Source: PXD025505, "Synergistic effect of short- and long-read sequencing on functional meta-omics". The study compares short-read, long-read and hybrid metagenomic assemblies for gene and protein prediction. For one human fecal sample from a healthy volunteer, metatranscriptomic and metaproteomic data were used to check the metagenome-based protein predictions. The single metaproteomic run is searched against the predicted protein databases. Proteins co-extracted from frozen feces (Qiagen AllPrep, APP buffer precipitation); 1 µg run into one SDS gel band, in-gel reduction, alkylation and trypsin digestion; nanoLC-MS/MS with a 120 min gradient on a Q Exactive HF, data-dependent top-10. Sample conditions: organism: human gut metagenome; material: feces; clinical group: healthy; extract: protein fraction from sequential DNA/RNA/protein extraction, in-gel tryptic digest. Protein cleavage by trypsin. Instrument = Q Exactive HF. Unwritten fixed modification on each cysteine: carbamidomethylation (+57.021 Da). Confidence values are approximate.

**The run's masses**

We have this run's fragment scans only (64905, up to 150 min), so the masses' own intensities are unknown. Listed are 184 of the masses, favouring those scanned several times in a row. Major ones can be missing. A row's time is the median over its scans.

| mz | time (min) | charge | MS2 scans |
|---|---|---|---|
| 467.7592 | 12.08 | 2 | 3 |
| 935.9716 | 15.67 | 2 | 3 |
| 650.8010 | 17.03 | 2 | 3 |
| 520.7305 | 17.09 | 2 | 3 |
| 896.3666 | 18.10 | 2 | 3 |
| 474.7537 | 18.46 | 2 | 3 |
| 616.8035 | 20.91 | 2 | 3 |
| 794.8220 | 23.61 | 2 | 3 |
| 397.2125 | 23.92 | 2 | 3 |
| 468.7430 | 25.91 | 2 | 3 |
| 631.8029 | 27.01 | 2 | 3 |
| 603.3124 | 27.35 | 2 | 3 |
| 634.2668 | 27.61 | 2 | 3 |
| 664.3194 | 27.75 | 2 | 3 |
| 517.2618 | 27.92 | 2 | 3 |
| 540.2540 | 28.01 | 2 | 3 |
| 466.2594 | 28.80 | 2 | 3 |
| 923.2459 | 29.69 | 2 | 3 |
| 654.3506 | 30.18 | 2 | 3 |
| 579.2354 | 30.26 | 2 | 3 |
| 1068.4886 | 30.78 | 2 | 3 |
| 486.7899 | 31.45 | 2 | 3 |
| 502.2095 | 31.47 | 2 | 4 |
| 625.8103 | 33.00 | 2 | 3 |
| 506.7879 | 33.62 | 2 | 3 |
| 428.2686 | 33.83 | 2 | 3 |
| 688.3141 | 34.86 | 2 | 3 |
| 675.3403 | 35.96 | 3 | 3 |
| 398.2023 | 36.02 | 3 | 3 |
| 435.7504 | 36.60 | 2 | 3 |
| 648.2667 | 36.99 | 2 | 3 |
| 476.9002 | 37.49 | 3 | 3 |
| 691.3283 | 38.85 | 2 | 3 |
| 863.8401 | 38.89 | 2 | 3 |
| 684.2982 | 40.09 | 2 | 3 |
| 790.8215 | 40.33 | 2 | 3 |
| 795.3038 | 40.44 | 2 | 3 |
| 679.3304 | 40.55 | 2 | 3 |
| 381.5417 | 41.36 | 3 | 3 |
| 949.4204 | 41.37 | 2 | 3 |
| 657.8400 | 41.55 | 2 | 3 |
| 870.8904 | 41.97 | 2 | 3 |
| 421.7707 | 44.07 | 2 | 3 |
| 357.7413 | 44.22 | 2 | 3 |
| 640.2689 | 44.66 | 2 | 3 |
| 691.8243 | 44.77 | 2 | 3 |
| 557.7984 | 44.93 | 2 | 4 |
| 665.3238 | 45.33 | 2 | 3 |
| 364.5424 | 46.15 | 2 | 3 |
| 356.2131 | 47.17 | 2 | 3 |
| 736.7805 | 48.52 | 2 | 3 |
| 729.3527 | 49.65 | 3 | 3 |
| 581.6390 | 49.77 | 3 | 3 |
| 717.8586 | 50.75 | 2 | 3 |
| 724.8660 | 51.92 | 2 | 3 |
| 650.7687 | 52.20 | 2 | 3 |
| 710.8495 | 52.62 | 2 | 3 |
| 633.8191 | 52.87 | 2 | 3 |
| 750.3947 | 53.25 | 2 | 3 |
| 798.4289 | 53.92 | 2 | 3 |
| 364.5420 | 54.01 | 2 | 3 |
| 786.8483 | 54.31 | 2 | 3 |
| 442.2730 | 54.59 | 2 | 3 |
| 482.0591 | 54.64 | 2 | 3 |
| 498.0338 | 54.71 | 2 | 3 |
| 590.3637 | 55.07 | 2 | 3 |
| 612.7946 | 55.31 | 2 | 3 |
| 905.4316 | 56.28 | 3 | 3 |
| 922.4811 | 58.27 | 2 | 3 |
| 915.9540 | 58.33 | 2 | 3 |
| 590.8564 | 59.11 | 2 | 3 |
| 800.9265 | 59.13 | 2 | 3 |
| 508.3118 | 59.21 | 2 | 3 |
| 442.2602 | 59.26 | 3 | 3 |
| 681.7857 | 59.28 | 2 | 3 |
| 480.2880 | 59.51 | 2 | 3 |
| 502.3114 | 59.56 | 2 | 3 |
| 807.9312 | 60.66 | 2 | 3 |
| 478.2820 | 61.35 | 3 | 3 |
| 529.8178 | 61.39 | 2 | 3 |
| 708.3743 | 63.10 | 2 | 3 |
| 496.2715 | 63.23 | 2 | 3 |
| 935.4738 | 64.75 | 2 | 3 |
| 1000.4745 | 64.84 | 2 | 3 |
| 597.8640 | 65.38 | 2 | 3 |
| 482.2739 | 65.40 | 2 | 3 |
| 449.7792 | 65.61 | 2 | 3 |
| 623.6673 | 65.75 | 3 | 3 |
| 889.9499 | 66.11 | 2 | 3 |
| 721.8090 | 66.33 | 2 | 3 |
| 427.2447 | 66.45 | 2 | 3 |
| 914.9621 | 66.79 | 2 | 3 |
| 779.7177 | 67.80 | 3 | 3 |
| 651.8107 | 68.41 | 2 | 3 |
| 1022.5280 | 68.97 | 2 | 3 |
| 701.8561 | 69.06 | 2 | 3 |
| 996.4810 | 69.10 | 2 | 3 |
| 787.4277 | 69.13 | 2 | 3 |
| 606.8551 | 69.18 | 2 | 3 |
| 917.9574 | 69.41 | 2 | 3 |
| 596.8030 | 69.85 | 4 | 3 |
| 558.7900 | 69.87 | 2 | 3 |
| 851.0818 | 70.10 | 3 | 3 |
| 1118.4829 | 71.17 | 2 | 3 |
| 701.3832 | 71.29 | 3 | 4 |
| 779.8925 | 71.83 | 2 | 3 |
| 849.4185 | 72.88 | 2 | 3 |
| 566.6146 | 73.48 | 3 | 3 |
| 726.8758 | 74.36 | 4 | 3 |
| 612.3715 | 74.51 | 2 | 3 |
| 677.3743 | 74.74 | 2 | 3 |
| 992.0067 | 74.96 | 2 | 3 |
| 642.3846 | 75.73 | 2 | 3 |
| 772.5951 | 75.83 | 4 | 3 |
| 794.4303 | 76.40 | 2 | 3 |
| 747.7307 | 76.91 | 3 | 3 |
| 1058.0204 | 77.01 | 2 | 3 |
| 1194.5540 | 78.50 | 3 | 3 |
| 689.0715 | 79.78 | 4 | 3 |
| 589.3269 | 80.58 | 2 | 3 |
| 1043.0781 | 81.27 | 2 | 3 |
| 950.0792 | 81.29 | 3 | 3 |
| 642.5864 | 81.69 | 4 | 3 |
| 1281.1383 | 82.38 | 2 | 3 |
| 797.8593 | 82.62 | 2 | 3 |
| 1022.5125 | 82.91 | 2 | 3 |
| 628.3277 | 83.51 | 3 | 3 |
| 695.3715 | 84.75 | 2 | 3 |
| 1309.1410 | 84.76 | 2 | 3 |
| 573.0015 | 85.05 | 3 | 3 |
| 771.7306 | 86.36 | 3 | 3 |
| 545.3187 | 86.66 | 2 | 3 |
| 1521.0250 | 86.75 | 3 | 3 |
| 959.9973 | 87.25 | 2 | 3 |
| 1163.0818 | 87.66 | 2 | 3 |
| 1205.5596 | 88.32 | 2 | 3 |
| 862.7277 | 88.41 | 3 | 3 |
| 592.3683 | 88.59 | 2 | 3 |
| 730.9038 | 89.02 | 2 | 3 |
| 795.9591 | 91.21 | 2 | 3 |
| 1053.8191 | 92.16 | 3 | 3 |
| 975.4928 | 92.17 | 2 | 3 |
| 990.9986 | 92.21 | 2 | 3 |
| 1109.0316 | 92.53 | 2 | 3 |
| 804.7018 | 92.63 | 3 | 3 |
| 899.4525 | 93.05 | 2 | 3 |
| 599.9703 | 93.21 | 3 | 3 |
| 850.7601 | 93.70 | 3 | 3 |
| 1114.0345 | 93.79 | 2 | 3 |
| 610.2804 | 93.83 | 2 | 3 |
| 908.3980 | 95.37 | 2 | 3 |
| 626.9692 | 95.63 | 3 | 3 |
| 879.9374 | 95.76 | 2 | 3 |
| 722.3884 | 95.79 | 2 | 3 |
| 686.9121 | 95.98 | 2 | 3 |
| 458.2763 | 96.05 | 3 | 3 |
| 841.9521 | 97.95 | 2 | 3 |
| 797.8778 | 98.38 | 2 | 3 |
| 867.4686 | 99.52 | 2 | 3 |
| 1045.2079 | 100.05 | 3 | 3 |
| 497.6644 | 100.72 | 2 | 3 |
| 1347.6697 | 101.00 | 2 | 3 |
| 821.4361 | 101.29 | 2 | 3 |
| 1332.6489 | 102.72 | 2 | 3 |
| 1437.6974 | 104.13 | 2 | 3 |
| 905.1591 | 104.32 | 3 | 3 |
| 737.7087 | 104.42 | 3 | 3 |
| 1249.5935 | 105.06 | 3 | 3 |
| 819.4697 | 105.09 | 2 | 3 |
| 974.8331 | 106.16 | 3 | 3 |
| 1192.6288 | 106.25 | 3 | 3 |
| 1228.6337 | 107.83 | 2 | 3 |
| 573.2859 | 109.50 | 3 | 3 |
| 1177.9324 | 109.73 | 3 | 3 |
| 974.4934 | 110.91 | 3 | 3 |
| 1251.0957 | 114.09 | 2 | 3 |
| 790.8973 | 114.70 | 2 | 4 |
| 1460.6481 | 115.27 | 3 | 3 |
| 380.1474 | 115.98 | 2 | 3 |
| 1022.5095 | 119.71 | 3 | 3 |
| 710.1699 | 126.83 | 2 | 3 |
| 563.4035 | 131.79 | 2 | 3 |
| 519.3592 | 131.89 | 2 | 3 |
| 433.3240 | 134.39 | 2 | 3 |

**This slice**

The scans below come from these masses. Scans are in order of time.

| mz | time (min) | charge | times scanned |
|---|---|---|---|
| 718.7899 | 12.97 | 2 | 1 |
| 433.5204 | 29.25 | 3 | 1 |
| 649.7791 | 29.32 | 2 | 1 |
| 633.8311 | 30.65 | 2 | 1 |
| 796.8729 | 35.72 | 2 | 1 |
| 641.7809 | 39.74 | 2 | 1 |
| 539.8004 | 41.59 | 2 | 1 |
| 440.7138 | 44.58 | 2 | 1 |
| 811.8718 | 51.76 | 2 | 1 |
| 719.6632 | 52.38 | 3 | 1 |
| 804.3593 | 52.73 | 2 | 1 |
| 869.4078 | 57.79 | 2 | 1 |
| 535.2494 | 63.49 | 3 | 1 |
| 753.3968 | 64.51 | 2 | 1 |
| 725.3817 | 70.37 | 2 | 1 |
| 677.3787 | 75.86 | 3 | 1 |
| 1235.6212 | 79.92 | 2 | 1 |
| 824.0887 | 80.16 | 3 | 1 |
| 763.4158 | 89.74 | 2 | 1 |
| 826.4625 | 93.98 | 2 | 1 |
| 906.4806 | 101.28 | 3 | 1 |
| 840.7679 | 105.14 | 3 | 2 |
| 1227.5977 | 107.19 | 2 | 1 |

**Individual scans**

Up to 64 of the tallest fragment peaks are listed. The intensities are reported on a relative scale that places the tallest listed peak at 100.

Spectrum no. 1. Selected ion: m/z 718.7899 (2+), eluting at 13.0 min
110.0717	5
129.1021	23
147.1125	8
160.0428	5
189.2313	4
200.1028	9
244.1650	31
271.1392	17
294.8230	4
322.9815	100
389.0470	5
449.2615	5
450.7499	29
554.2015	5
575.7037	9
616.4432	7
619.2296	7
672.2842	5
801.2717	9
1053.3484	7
Ranking:
1. AQALDHSCSCCK (0.99)
What each peak is:
110.0717  immonium H
129.1021  y1-H2O
147.1125  y1
200.1028  b2
271.1392  b3
554.2015  y4
619.2296  y10++
801.2717  y6
1053.3484  y8

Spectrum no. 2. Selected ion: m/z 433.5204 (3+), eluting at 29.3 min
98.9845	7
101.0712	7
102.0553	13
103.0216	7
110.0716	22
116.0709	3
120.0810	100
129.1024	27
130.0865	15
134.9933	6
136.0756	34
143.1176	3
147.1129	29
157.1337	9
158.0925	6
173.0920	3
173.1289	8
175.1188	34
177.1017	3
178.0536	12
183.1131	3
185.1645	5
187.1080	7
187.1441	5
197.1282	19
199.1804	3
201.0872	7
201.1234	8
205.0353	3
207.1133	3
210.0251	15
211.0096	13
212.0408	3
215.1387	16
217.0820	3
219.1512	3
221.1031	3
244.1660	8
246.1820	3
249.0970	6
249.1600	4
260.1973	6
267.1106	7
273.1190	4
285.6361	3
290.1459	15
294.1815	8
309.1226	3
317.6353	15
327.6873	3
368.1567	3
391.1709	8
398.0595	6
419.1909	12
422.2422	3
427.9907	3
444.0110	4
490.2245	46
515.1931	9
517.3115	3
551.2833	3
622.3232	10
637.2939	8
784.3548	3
Ranking:
1. TEHM(ox)FFAEDR (0.99)
What each peak is:
102.0553  immonium E
110.0716  immonium H
120.0810  immonium F
158.0925  y1-NH3
173.0920  int. AE-CO
175.1188  y1
201.0872  int. AE
249.0970  b4-H2O++
267.1106  int. EH
273.1190  y2-NH3
290.1459  y2
368.1567  b3
419.1909  y3
490.2245  y4
515.1931  b4
637.2939  y5
784.3548  y6

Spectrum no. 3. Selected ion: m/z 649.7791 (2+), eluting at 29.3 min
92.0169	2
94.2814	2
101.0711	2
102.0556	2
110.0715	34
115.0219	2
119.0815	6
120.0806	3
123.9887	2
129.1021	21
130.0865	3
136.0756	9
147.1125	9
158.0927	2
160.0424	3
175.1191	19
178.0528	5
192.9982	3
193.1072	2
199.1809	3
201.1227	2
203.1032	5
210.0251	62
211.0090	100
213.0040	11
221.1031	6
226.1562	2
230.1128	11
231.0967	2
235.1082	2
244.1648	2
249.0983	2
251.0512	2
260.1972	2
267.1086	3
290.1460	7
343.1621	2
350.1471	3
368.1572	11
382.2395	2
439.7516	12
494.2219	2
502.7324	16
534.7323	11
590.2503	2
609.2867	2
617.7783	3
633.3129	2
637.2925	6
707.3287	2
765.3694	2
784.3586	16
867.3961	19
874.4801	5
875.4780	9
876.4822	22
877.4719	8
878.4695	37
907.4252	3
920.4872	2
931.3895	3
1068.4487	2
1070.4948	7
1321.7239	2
Same neutral mass as scan 2, in a different charge state and at about the same time. Recurring here: that scan's b3, y1, y2, y5 and y6.
Ranking:
1. TEHM(ox)FFAEDR (0.95)
What each peak is:
102.0556  immonium E
110.0715  immonium H
120.0806  immonium F
158.0927  y1-NH3
175.1191  y1
203.1032  a2
231.0967  b2
290.1460  y2
350.1471  b3-H2O
368.1572  b3
502.7324  y8-CH4SO++
534.7323  y8++
590.2503  y9-H2O++
617.7783  parent-CH4SO++
637.2925  y5
784.3586  y6
867.3961  y7-CH4SO
931.3895  y7
1068.4487  y8

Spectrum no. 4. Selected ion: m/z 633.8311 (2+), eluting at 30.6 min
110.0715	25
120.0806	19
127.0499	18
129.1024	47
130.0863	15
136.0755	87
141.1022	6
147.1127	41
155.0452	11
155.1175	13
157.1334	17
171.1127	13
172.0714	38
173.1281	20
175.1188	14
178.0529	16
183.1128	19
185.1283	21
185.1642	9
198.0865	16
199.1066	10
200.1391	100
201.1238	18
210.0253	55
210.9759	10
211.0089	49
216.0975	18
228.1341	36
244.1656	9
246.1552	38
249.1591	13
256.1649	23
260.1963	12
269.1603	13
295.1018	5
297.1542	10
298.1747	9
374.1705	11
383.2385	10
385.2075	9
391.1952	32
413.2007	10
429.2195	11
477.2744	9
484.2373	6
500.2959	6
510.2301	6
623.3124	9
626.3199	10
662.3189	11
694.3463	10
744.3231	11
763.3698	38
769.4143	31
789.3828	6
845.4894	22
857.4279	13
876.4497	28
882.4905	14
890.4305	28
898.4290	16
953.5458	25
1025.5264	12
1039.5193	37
Ranking:
1. NLYITSGHYAK (0.99)
What each peak is:
110.0715  immonium H
129.1024  y1-H2O
130.0863  y1-NH3
136.0755  immonium Y
147.1127  y1
200.1391  a2
201.1238  y2-NH3
228.1341  b2
374.1705  b3-NH3
391.1952  b3
662.3189  y6
763.3698  y7
876.4497  y8
1039.5193  y9

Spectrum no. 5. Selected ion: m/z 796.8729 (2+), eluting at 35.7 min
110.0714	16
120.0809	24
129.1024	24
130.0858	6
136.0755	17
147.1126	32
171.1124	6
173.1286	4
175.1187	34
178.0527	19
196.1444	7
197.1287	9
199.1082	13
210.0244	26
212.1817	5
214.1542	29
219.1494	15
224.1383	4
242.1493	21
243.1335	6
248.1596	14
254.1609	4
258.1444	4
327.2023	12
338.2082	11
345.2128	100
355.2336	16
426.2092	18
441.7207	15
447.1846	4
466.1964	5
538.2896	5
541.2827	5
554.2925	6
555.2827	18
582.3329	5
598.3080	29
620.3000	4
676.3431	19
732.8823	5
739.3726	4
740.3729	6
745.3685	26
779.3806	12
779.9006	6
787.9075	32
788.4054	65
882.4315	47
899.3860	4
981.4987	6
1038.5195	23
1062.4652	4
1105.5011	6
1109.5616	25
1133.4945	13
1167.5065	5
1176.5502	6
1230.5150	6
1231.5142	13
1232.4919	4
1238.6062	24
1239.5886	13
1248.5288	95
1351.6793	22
Ranking:
1. RPGDIAECYADPTK (0.99)
What each peak is:
129.1024  y1-H2O
130.0858  y1-NH3
136.0755  immonium Y
147.1126  y1
248.1596  y2
254.1609  b2
327.2023  y3-H2O
345.2128  y3
426.2092  b4
447.1846  int. YADP
739.3726  b7
1062.4652  b9
1105.5011  a10
1133.4945  b10
1230.5150  b11-H2O
1231.5142  b11-NH3
1248.5288  b11

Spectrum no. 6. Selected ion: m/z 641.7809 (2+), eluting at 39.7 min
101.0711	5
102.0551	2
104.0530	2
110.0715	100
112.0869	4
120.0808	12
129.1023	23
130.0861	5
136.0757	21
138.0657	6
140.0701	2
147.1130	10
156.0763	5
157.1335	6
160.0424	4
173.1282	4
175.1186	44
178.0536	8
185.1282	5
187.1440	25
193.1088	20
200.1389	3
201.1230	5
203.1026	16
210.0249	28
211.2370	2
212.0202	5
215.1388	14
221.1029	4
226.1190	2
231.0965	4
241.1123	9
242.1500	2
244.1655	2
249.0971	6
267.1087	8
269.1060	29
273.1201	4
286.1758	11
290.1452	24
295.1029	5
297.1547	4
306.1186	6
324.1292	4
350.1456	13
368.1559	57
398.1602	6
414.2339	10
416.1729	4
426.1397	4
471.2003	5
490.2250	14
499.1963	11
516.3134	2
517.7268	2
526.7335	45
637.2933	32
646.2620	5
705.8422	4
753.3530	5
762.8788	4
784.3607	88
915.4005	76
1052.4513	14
Compared with scan 2, the neutral mass is about 15.99 Da lighter. Shared peaks include scan 2's b3, y1, y2, y4, y5 and y6. Shifted by that mass: that scan's b4 to 499.1963.
Ranking:
1. TEHMFFAEDR (0.99)
What each peak is:
102.0551  immonium E
104.0530  immonium M
110.0715  immonium H
112.0869  immonium R-NH3
120.0808  immonium F
175.1186  y1
203.1026  a2
231.0965  b2
241.1123  int. HM-CO
249.0971  int. EH-H2O
267.1087  int. EH
269.1060  int. HM
273.1201  y2-NH3
290.1452  y2
350.1456  b3-H2O
368.1559  b3
416.1729  int. HMF
471.2003  a4
490.2250  y4
499.1963  b4
517.7268  y8-H2O++
526.7335  y8++
637.2933  y5
646.2620  b5
784.3607  y6
915.4005  y7
1052.4513  y8

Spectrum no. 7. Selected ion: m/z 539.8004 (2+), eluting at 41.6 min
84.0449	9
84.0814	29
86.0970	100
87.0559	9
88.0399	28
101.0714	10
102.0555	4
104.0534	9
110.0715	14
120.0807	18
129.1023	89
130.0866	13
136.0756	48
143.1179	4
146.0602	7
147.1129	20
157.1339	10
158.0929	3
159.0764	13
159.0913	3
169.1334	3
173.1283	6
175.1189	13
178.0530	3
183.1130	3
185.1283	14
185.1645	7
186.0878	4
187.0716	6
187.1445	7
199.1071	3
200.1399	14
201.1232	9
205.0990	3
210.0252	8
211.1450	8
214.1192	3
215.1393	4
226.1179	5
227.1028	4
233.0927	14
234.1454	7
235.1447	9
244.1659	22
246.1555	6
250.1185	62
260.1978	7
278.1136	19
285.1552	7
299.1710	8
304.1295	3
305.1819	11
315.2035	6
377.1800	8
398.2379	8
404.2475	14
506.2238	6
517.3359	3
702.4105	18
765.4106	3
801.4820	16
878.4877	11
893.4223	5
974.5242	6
Ranking:
1. NYVNAIVASK (0.99)
What each peak is:
84.0814  immonium K-NH3
86.0970  immonium L/I
87.0559  a1
129.1023  y1-H2O
130.0866  y1-NH3
136.0756  immonium Y
147.1129  y1
157.1339  int. AI-CO
158.0929  int. NA-CO
159.0764  int. AS
185.1283  int. AI
186.0878  int. NA
214.1192  int. VN
234.1454  y2
250.1185  a2
278.1136  b2
285.1552  int. VNA
299.1710  int. NAI
305.1819  y3
377.1800  b3
398.2379  int. VNAI
404.2475  y4
517.3359  y5
702.4105  y7
801.4820  y8

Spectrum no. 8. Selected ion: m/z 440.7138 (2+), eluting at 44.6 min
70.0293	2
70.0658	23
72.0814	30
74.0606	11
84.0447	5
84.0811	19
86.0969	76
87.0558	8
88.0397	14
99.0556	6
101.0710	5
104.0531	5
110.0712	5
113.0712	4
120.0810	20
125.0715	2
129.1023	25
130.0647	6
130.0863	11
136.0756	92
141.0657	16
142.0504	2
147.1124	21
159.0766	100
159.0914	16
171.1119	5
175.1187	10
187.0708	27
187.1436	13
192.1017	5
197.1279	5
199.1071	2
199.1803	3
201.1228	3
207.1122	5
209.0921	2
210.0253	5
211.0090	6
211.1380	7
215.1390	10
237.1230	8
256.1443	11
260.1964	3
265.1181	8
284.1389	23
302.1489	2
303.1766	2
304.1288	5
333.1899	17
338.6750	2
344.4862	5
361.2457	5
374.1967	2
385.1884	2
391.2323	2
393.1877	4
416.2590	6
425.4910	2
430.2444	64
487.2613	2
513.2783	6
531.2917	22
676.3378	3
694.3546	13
Ranking:
1. DAYTPWK (0.85)
2. other (0.15)
What each peak is:
70.0658  immonium P
74.0606  immonium T
84.0811  immonium K-NH3
88.0397  a1
129.1023  y1-H2O
130.0863  y1-NH3
136.0756  immonium Y
147.1124  y1
159.0766  a2
159.0914  immonium W
171.1119  int. TP-CO
187.0708  b2
199.1071  int. TP
237.1230  int. YT-CO
256.1443  int. PW-CO
265.1181  int. YT
284.1389  int. PW
333.1899  y2
338.6750  y5-H2O++
374.1967  y6-H2O++
385.1884  int. TPW
430.2444  y3
513.2783  y4-H2O
531.2917  y4
676.3378  y5-H2O
694.3546  y5

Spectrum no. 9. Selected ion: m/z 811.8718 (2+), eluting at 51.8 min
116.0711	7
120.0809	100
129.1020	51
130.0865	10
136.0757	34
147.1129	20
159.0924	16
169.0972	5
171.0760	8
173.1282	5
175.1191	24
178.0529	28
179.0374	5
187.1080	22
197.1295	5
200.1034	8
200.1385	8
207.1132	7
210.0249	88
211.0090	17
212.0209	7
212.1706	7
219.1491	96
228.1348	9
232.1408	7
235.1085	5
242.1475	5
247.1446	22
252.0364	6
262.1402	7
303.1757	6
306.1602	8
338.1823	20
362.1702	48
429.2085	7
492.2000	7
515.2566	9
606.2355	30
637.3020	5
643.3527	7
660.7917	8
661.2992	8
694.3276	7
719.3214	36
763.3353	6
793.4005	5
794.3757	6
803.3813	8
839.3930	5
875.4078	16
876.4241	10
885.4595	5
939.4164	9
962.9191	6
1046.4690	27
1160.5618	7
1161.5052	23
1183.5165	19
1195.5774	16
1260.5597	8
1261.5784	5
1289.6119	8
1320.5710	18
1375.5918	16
Ranking:
1. FVDVDGNGVINDDDK picked at isotope +1 (0.99)
What each peak is:
120.0809  immonium F
129.1020  y1-H2O
130.0865  y1-NH3
147.1129  y1
200.1385  int. IN-CO
219.1491  a2
228.1348  int. IN
247.1446  b2
262.1402  y2
362.1702  b3
429.2085  y8-H2O++
492.2000  y4
606.2355  y5
719.3214  y6
875.4078  y8
1046.4690  y10
1161.5052  y11
1260.5597  y12
1375.5918  y13

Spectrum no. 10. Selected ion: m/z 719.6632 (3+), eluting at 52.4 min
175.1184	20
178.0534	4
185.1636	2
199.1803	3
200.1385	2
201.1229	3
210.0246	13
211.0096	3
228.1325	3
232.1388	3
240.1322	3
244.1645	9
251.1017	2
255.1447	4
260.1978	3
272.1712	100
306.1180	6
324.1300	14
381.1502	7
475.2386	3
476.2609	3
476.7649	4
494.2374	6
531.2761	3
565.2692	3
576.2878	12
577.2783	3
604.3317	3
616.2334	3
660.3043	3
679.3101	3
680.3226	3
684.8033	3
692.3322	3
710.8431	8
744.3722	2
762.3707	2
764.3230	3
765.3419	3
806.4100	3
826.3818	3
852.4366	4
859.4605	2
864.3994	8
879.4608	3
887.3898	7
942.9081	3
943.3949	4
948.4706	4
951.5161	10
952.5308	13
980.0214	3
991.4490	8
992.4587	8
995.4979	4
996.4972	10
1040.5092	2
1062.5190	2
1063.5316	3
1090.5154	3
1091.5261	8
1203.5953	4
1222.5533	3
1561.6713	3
Ranking:
1. DAHGLANFDGTAVYEHADPR picked at isotope +1 (0.99)
What each peak is:
175.1184  y1
255.1447  y2-NH3
272.1712  y2
306.1180  b3-H2O
324.1300  b3
381.1502  b4
494.2374  b5
565.2692  b6
577.2783  y5-H2O
679.3101  b7
826.3818  b8
887.3898  y7
942.9081  b18++
991.4490  b19++
1561.6713  b15

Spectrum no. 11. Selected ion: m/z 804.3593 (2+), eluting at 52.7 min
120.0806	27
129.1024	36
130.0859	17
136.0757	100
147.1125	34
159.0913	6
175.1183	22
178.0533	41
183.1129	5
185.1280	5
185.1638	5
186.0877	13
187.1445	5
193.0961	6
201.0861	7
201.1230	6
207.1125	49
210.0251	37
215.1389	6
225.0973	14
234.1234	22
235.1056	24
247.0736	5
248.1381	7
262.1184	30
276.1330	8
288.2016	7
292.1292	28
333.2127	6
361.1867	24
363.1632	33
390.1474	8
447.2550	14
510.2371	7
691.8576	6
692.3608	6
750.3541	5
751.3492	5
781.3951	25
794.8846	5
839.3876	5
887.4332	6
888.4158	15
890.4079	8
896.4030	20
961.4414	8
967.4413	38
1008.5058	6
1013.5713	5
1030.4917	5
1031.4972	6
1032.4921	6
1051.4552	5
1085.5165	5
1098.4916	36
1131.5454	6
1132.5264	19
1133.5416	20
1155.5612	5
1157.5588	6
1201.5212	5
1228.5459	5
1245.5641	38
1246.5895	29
Ranking:
1. AYQFMADNGYNSVK (0.99)
What each peak is:
120.0806  immonium F
129.1024  y1-H2O
130.0859  y1-NH3
136.0757  immonium Y
147.1125  y1
207.1125  a2
235.1056  b2
248.1381  int. QF-CO
276.1330  int. QF
292.1292  int. YQ
333.2127  y3
363.1632  b3
447.2550  y4
510.2371  b4
781.3951  y7
896.4030  y8
967.4413  y9
1098.4916  y10
1228.5459  y11-NH3
1245.5641  y11

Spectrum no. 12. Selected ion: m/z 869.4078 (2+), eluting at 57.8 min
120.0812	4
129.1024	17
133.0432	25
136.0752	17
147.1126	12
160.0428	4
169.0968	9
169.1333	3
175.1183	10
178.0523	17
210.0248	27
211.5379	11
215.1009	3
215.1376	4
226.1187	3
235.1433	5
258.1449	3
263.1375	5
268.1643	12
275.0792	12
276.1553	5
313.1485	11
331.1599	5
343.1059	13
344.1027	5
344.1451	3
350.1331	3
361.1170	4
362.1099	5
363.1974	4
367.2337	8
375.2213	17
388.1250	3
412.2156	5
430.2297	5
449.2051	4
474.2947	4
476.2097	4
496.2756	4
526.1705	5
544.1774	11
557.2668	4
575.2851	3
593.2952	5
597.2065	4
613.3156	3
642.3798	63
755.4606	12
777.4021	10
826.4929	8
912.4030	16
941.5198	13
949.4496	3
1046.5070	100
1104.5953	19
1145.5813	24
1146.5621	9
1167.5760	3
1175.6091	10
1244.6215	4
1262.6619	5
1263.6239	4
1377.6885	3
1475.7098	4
Ranking:
1. EACNSAYDALPAVVEK picked at isotope +1 (0.50)
2. EACN(deam)SAYDALPAVVEK (0.45)
What each peak is under the best match:
129.1024  y1-H2O
133.0432  immonium C(cam)
136.0752  immonium Y
147.1126  y1
258.1449  y2-H2O
268.1643  int. PAV
276.1553  y2
343.1059  b3-H2O
344.1027  int. CNS-H2O
350.1331  int. AYD
361.1170  b3
362.1099  int. CNS
367.2337  int. PAVV
375.2213  y3
474.2947  y4
496.2756  int. PAVVE
544.1774  b5-H2O
642.3798  y6
755.4606  y7
826.4929  y8
941.5198  y9
1104.5953  y10
1175.6091  y11
1262.6619  y12

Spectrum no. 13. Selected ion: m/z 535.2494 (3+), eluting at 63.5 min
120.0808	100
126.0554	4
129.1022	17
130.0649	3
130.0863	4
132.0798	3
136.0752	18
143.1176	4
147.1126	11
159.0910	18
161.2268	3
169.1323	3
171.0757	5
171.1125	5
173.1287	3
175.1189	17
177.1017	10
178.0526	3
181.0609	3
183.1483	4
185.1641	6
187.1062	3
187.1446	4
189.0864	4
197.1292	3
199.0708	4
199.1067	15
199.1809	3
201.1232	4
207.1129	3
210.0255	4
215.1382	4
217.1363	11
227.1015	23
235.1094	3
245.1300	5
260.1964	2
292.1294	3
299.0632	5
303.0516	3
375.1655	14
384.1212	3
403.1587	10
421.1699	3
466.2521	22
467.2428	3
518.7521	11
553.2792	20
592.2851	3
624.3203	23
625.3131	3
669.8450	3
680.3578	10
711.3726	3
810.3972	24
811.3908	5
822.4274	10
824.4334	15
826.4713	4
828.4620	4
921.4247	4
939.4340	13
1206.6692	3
Ranking:
1. ESGFFPEWASPGHR (0.99)
What each peak is:
120.0808  immonium F
159.0910  immonium W
175.1189  y1
189.0864  a2
199.0708  b2-H2O
199.1067  int. PE-CO
227.1015  int. PE
245.1300  int. FP
292.1294  int. SGF
403.1587  b4-H2O
421.1699  b4
466.2521  y4
518.7521  y9++
553.2792  y5
592.2851  y10++
624.3203  y6
810.3972  y7
921.4247  y8-H2O
939.4340  y8

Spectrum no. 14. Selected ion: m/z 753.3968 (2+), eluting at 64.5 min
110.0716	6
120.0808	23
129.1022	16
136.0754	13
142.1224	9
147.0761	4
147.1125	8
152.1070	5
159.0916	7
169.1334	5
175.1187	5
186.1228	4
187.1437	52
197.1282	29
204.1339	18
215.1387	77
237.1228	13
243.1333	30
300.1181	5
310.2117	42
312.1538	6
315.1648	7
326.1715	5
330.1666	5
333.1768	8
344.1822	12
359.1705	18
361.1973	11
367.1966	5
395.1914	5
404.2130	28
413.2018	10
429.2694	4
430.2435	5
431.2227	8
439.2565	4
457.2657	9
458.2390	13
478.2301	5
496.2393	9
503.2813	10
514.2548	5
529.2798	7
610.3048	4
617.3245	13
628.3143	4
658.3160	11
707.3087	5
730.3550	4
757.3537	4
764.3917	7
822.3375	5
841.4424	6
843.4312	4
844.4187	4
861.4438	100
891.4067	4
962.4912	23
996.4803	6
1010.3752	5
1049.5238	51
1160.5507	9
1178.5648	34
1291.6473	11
Ranking:
1. LTIESTPFNVAEGK (0.99)
What each peak is:
120.0808  immonium F
129.1022  y1-H2O
147.1125  y1
186.1228  y2-H2O
187.1437  a2
197.1282  b2-H2O
204.1339  y2
215.1387  b2
243.1333  int. IE
310.2117  b3-H2O
312.1538  int. IES-H2O
315.1648  y3-H2O
326.1715  int. TIE-H2O
330.1666  int. IES
333.1768  y3
344.1822  int. TIE
359.1705  int. PFN
404.2130  y4
429.2694  a4
431.2227  y8++
439.2565  b4-H2O
457.2657  b4
458.2390  int. PFNV
503.2813  y5
529.2798  int. PFNVA
617.3245  y6
658.3160  int. PFNVAE
764.3917  y7
843.4312  y8-H2O
844.4187  y8-NH3
861.4438  y8
962.4912  y9
1049.5238  y10
1160.5507  y11-H2O
1178.5648  y11
1291.6473  y12

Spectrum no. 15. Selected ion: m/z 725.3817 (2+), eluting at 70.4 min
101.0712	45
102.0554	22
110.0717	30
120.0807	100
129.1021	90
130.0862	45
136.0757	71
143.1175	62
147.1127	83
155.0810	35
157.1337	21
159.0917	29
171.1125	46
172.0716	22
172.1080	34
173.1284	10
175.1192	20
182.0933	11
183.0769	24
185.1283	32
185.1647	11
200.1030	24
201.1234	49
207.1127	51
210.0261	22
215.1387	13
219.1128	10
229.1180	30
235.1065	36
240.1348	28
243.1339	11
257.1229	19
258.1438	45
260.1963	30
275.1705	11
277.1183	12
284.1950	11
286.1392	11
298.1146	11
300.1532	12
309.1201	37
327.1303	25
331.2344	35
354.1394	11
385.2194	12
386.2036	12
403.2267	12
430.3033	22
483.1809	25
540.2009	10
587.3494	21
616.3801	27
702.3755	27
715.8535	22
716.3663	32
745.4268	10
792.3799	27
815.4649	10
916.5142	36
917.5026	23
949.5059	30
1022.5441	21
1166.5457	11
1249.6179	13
Ranking:
1. GLSFETLDAIQQK (0.99)
What each peak is:
101.0712  immonium Q
102.0554  immonium E
120.0807  immonium F
129.1021  y1-H2O
130.0862  y1-NH3
143.1175  a2
147.1127  y1
171.1125  b2
240.1348  b3-H2O
258.1438  b3
275.1705  y2
300.1532  int. LDA
385.2194  y3-H2O
386.2036  y3-NH3
403.2267  y3
587.3494  y5
702.3755  y6
815.4649  y7
916.5142  y8

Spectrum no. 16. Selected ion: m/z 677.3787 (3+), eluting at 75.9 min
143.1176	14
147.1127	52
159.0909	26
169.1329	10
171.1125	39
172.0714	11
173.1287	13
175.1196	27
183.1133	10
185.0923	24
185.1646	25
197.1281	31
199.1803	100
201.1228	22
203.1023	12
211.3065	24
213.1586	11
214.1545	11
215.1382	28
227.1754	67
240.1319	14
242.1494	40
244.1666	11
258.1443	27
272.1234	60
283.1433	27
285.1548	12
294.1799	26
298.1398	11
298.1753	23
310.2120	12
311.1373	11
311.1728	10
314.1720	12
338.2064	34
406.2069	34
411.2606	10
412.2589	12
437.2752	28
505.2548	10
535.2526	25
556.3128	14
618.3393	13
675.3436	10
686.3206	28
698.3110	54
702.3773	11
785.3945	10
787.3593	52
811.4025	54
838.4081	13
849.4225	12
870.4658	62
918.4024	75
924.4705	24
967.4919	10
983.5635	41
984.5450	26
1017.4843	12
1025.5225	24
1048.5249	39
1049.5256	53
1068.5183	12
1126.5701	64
Ranking: no reliable match

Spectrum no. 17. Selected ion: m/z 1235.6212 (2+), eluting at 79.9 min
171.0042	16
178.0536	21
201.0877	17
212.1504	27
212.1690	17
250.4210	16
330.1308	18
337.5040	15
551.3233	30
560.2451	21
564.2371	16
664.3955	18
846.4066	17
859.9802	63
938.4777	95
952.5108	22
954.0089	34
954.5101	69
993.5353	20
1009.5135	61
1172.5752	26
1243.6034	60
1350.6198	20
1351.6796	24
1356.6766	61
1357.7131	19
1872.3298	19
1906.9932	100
Ranking:
1. EAEAYPGPSLVIAYAPCINHGLK (0.90)
What each peak is:
201.0877  b2
330.1308  b3
564.2371  b5
938.4777  y8
954.0089  y18++
954.5101  y18++ isotope
1009.5135  y9
1172.5752  y10
1243.6034  y11
1356.6766  y12
1906.9932  y18

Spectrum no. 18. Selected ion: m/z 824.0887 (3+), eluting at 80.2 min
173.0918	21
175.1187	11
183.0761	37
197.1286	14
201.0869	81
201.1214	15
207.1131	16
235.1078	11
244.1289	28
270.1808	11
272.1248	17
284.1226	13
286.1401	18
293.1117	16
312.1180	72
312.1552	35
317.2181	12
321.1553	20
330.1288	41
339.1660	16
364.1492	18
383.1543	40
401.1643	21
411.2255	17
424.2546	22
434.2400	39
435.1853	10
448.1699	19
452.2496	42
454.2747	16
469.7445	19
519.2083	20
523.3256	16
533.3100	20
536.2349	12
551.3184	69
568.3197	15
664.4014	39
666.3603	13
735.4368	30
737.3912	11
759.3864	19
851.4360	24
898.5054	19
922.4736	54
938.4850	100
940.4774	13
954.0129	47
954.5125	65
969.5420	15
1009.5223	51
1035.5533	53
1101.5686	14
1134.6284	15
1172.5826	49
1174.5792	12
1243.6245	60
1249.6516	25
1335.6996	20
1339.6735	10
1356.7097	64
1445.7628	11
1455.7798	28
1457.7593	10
Same neutral mass as scan 17, in a different charge state and at about the same time. Recurring here: that scan's b2, b3, y8, y9, y10, y11 and y18++.
Ranking:
1. EAEAYPGPSLVIAYAPCINHGLK (0.99)
What each peak is:
173.0918  a2
183.0761  b2-H2O
201.0869  b2
201.1214  int. SL
207.1131  int. AY-CO
235.1078  int. AY
272.1248  int. AEA
312.1180  b3-H2O
317.2181  y3
330.1288  b3
339.1660  int. PGPS
364.1492  int. EAY
383.1543  b4-H2O
401.1643  b4
435.1853  int. AEAY
452.2496  int. PGPSL
454.2747  y4
469.7445  y8++
551.3184  int. PGPSLV
568.3197  y5
938.4850  y8
954.0129  y18++
954.5125  y18++ isotope
1009.5223  y9
1035.5533  y19++
1172.5826  y10
1243.6245  y11
1339.6735  y12-NH3
1356.7097  y12
1455.7798  y13

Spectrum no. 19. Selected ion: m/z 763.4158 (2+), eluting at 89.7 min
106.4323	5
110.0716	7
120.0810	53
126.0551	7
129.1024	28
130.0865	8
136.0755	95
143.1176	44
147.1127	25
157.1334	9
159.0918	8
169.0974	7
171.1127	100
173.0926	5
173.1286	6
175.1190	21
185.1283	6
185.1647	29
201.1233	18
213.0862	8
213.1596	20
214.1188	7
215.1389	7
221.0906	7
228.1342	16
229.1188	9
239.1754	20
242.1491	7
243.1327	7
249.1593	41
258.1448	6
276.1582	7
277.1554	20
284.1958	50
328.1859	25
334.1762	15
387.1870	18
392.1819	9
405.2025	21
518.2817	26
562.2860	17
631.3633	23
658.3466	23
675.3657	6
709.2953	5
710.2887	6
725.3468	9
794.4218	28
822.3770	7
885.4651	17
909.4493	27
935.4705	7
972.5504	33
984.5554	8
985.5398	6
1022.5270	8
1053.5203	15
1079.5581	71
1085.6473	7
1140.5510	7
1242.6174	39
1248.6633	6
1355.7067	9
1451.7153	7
Ranking:
1. VALYGLDYLIEEK (0.90)
What each peak is:
129.1024  y1-H2O
130.0865  y1-NH3
136.0755  immonium Y
143.1176  a2
147.1127  y1
157.1334  int. AL-CO
171.1127  b2
185.1283  int. AL
201.1233  int. LD-CO
215.1389  int. IE-CO
221.0906  int. YG
229.1188  int. LD
243.1327  int. IE
249.1593  int. LY-CO
258.1448  y2-H2O
276.1582  y2
277.1554  int. LY
284.1958  b3
334.1762  int. LYG
387.1870  y3-H2O
392.1819  int. LDY
405.2025  y3
518.2817  y4
631.3633  y5
794.4218  y6
909.4493  y7
1022.5270  y8
1079.5581  y9
1242.6174  y10
1355.7067  y11

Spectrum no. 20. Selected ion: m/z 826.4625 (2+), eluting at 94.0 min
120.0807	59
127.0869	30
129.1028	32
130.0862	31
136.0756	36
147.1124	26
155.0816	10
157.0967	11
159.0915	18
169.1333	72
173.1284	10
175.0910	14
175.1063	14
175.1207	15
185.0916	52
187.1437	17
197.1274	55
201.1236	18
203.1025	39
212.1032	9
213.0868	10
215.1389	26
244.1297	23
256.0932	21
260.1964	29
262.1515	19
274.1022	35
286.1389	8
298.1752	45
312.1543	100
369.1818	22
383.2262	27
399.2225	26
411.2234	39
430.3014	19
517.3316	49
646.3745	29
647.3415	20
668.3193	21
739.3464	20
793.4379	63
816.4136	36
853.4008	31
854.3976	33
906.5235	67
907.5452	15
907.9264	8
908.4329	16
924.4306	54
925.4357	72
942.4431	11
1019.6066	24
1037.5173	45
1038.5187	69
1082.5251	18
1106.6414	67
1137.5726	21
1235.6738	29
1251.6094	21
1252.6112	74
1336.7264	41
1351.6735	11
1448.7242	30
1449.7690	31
Ranking:
1. TTLTESLLFESGIIK (0.99)
What each peak is:
120.0807  immonium F
129.1028  y1-H2O
130.0862  y1-NH3
147.1124  y1
175.1063  a2
185.0916  b2-H2O
203.1025  b2
256.0932  int. ESG-H2O
260.1964  y2
274.1022  int. ESG
298.1752  b3-H2O
399.2225  b4-H2O
430.3014  y4
517.3316  y5
646.3745  y6
793.4379  y7
906.5235  y8
1019.6066  y9
1106.6414  y10
1235.6738  y11
1336.7264  y12

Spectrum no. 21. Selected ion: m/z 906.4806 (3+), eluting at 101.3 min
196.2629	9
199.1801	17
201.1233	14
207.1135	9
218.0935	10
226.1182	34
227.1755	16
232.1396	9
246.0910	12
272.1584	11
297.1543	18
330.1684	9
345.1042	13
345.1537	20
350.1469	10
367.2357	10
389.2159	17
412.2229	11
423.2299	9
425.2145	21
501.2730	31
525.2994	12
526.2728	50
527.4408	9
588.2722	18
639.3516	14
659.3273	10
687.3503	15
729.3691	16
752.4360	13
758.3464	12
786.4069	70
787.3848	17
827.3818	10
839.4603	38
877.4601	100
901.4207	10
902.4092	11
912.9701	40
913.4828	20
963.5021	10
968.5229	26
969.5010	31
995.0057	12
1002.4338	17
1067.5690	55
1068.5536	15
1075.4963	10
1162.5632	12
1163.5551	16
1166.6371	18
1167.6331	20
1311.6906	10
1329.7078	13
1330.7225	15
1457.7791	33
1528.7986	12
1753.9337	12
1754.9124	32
Ranking:
1. LLGTSAWYAPGAAGAYVVESIIHNQK picked at isotope +1 (0.99)
What each peak is:
199.1801  a2
201.1233  int. SI
226.1182  int. APG
227.1755  b2
272.1584  int. LGT
297.1543  int. APGA
345.1537  int. SAW
350.1469  int. WY
367.2357  b4-H2O
389.2159  y3
425.2145  int. PGAAGA
525.2994  b6-H2O
526.2728  y4
639.3516  y5
752.4360  y6
839.4603  y7
877.4601  y17++
912.9701  y18++
963.5021  b9
968.5229  y8
1067.5690  y9
1166.6371  y10
1167.6331  y10 isotope
1311.6906  y11-H2O
1329.7078  y11
1330.7225  y11 isotope
1457.7791  y13
1528.7986  y14
1753.9337  y17

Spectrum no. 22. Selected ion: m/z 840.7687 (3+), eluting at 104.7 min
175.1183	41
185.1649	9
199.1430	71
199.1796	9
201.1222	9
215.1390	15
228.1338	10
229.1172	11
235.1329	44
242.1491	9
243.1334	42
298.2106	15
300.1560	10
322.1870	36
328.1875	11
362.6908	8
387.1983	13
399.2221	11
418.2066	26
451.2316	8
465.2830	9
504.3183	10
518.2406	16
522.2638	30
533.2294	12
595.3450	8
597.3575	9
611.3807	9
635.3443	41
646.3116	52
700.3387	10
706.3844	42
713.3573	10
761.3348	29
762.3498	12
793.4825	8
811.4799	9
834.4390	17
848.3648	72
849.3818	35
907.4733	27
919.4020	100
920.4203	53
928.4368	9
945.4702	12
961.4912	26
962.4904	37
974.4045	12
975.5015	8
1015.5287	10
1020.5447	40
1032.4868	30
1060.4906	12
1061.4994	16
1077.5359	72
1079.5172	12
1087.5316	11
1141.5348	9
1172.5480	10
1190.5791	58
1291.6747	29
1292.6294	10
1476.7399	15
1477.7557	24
Ranking:
1. VVVLDALTYAGNLGTIASDIDNER picked at isotope +1 (0.50)
2. VVVLDALTYAGN(deam)LGTIASDIDNER (0.50)
What each peak is under the best match:
175.1183  y1
199.1430  b2
298.2106  b3
300.1560  int. LDA
328.1875  int. VLD
399.2221  int. VLDA
418.2066  y3
533.2294  y4
597.3575  b6
646.3116  y5
700.3387  y13-H2O++
761.3348  y6
793.4825  b8-H2O
811.4799  b8
834.4390  parent-H2O+++
848.3648  y7
919.4020  y8
1032.4868  y9
1172.5480  y11-H2O

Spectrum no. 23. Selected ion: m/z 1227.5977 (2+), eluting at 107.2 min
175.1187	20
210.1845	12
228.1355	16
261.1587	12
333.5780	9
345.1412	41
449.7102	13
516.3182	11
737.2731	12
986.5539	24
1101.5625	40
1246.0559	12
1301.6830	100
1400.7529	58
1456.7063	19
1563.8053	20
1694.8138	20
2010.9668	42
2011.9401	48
Ranking:
1. SEQVSNDMYVSIDLVEEVIER (0.90)
What each peak is:
175.1187  y1
228.1355  int. QV
345.1412  b3
516.3182  y4
986.5539  y8
1101.5625  y9
1301.6830  y11
1400.7529  y12
1563.8053  y13
2010.9668  y17

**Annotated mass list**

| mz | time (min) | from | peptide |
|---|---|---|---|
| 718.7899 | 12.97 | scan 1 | AQALDHSCSCCK |
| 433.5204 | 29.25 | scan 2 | TEHM(ox)FFAEDR |
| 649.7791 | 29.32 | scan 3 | TEHM(ox)FFAEDR |
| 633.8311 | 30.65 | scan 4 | NLYITSGHYAK |
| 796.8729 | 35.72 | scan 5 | RPGDIAECYADPTK |
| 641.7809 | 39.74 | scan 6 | TEHMFFAEDR |
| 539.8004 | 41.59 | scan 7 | NYVNAIVASK |
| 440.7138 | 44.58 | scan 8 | DAYTPWK |
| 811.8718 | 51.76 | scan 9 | FVDVDGNGVINDDDK picked at isotope +1 |
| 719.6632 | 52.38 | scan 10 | DAHGLANFDGTAVYEHADPR picked at isotope +1 |
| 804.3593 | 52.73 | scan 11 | AYQFMADNGYNSVK |
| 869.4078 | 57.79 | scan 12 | EACNSAYDALPAVVEK picked at isotope +1 (uncertain) |
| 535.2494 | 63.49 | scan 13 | ESGFFPEWASPGHR |
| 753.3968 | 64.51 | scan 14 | LTIESTPFNVAEGK |
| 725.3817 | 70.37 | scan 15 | GLSFETLDAIQQK |
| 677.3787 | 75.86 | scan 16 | unknown |
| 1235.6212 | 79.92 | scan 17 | EAEAYPGPSLVIAYAPCINHGLK |
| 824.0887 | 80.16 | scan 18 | EAEAYPGPSLVIAYAPCINHGLK |
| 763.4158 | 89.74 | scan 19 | VALYGLDYLIEEK |
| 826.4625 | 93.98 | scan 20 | TTLTESLLFESGIIK |
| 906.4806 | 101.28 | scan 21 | LLGTSAWYAPGAAGAYVVESIIHNQK picked at isotope +1 |
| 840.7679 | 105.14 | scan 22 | VVVLDALTYAGNLGTIASDIDNER picked at isotope +1 (uncertain) |
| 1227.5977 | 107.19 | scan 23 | SEQVSNDMYVSIDLVEEVIER |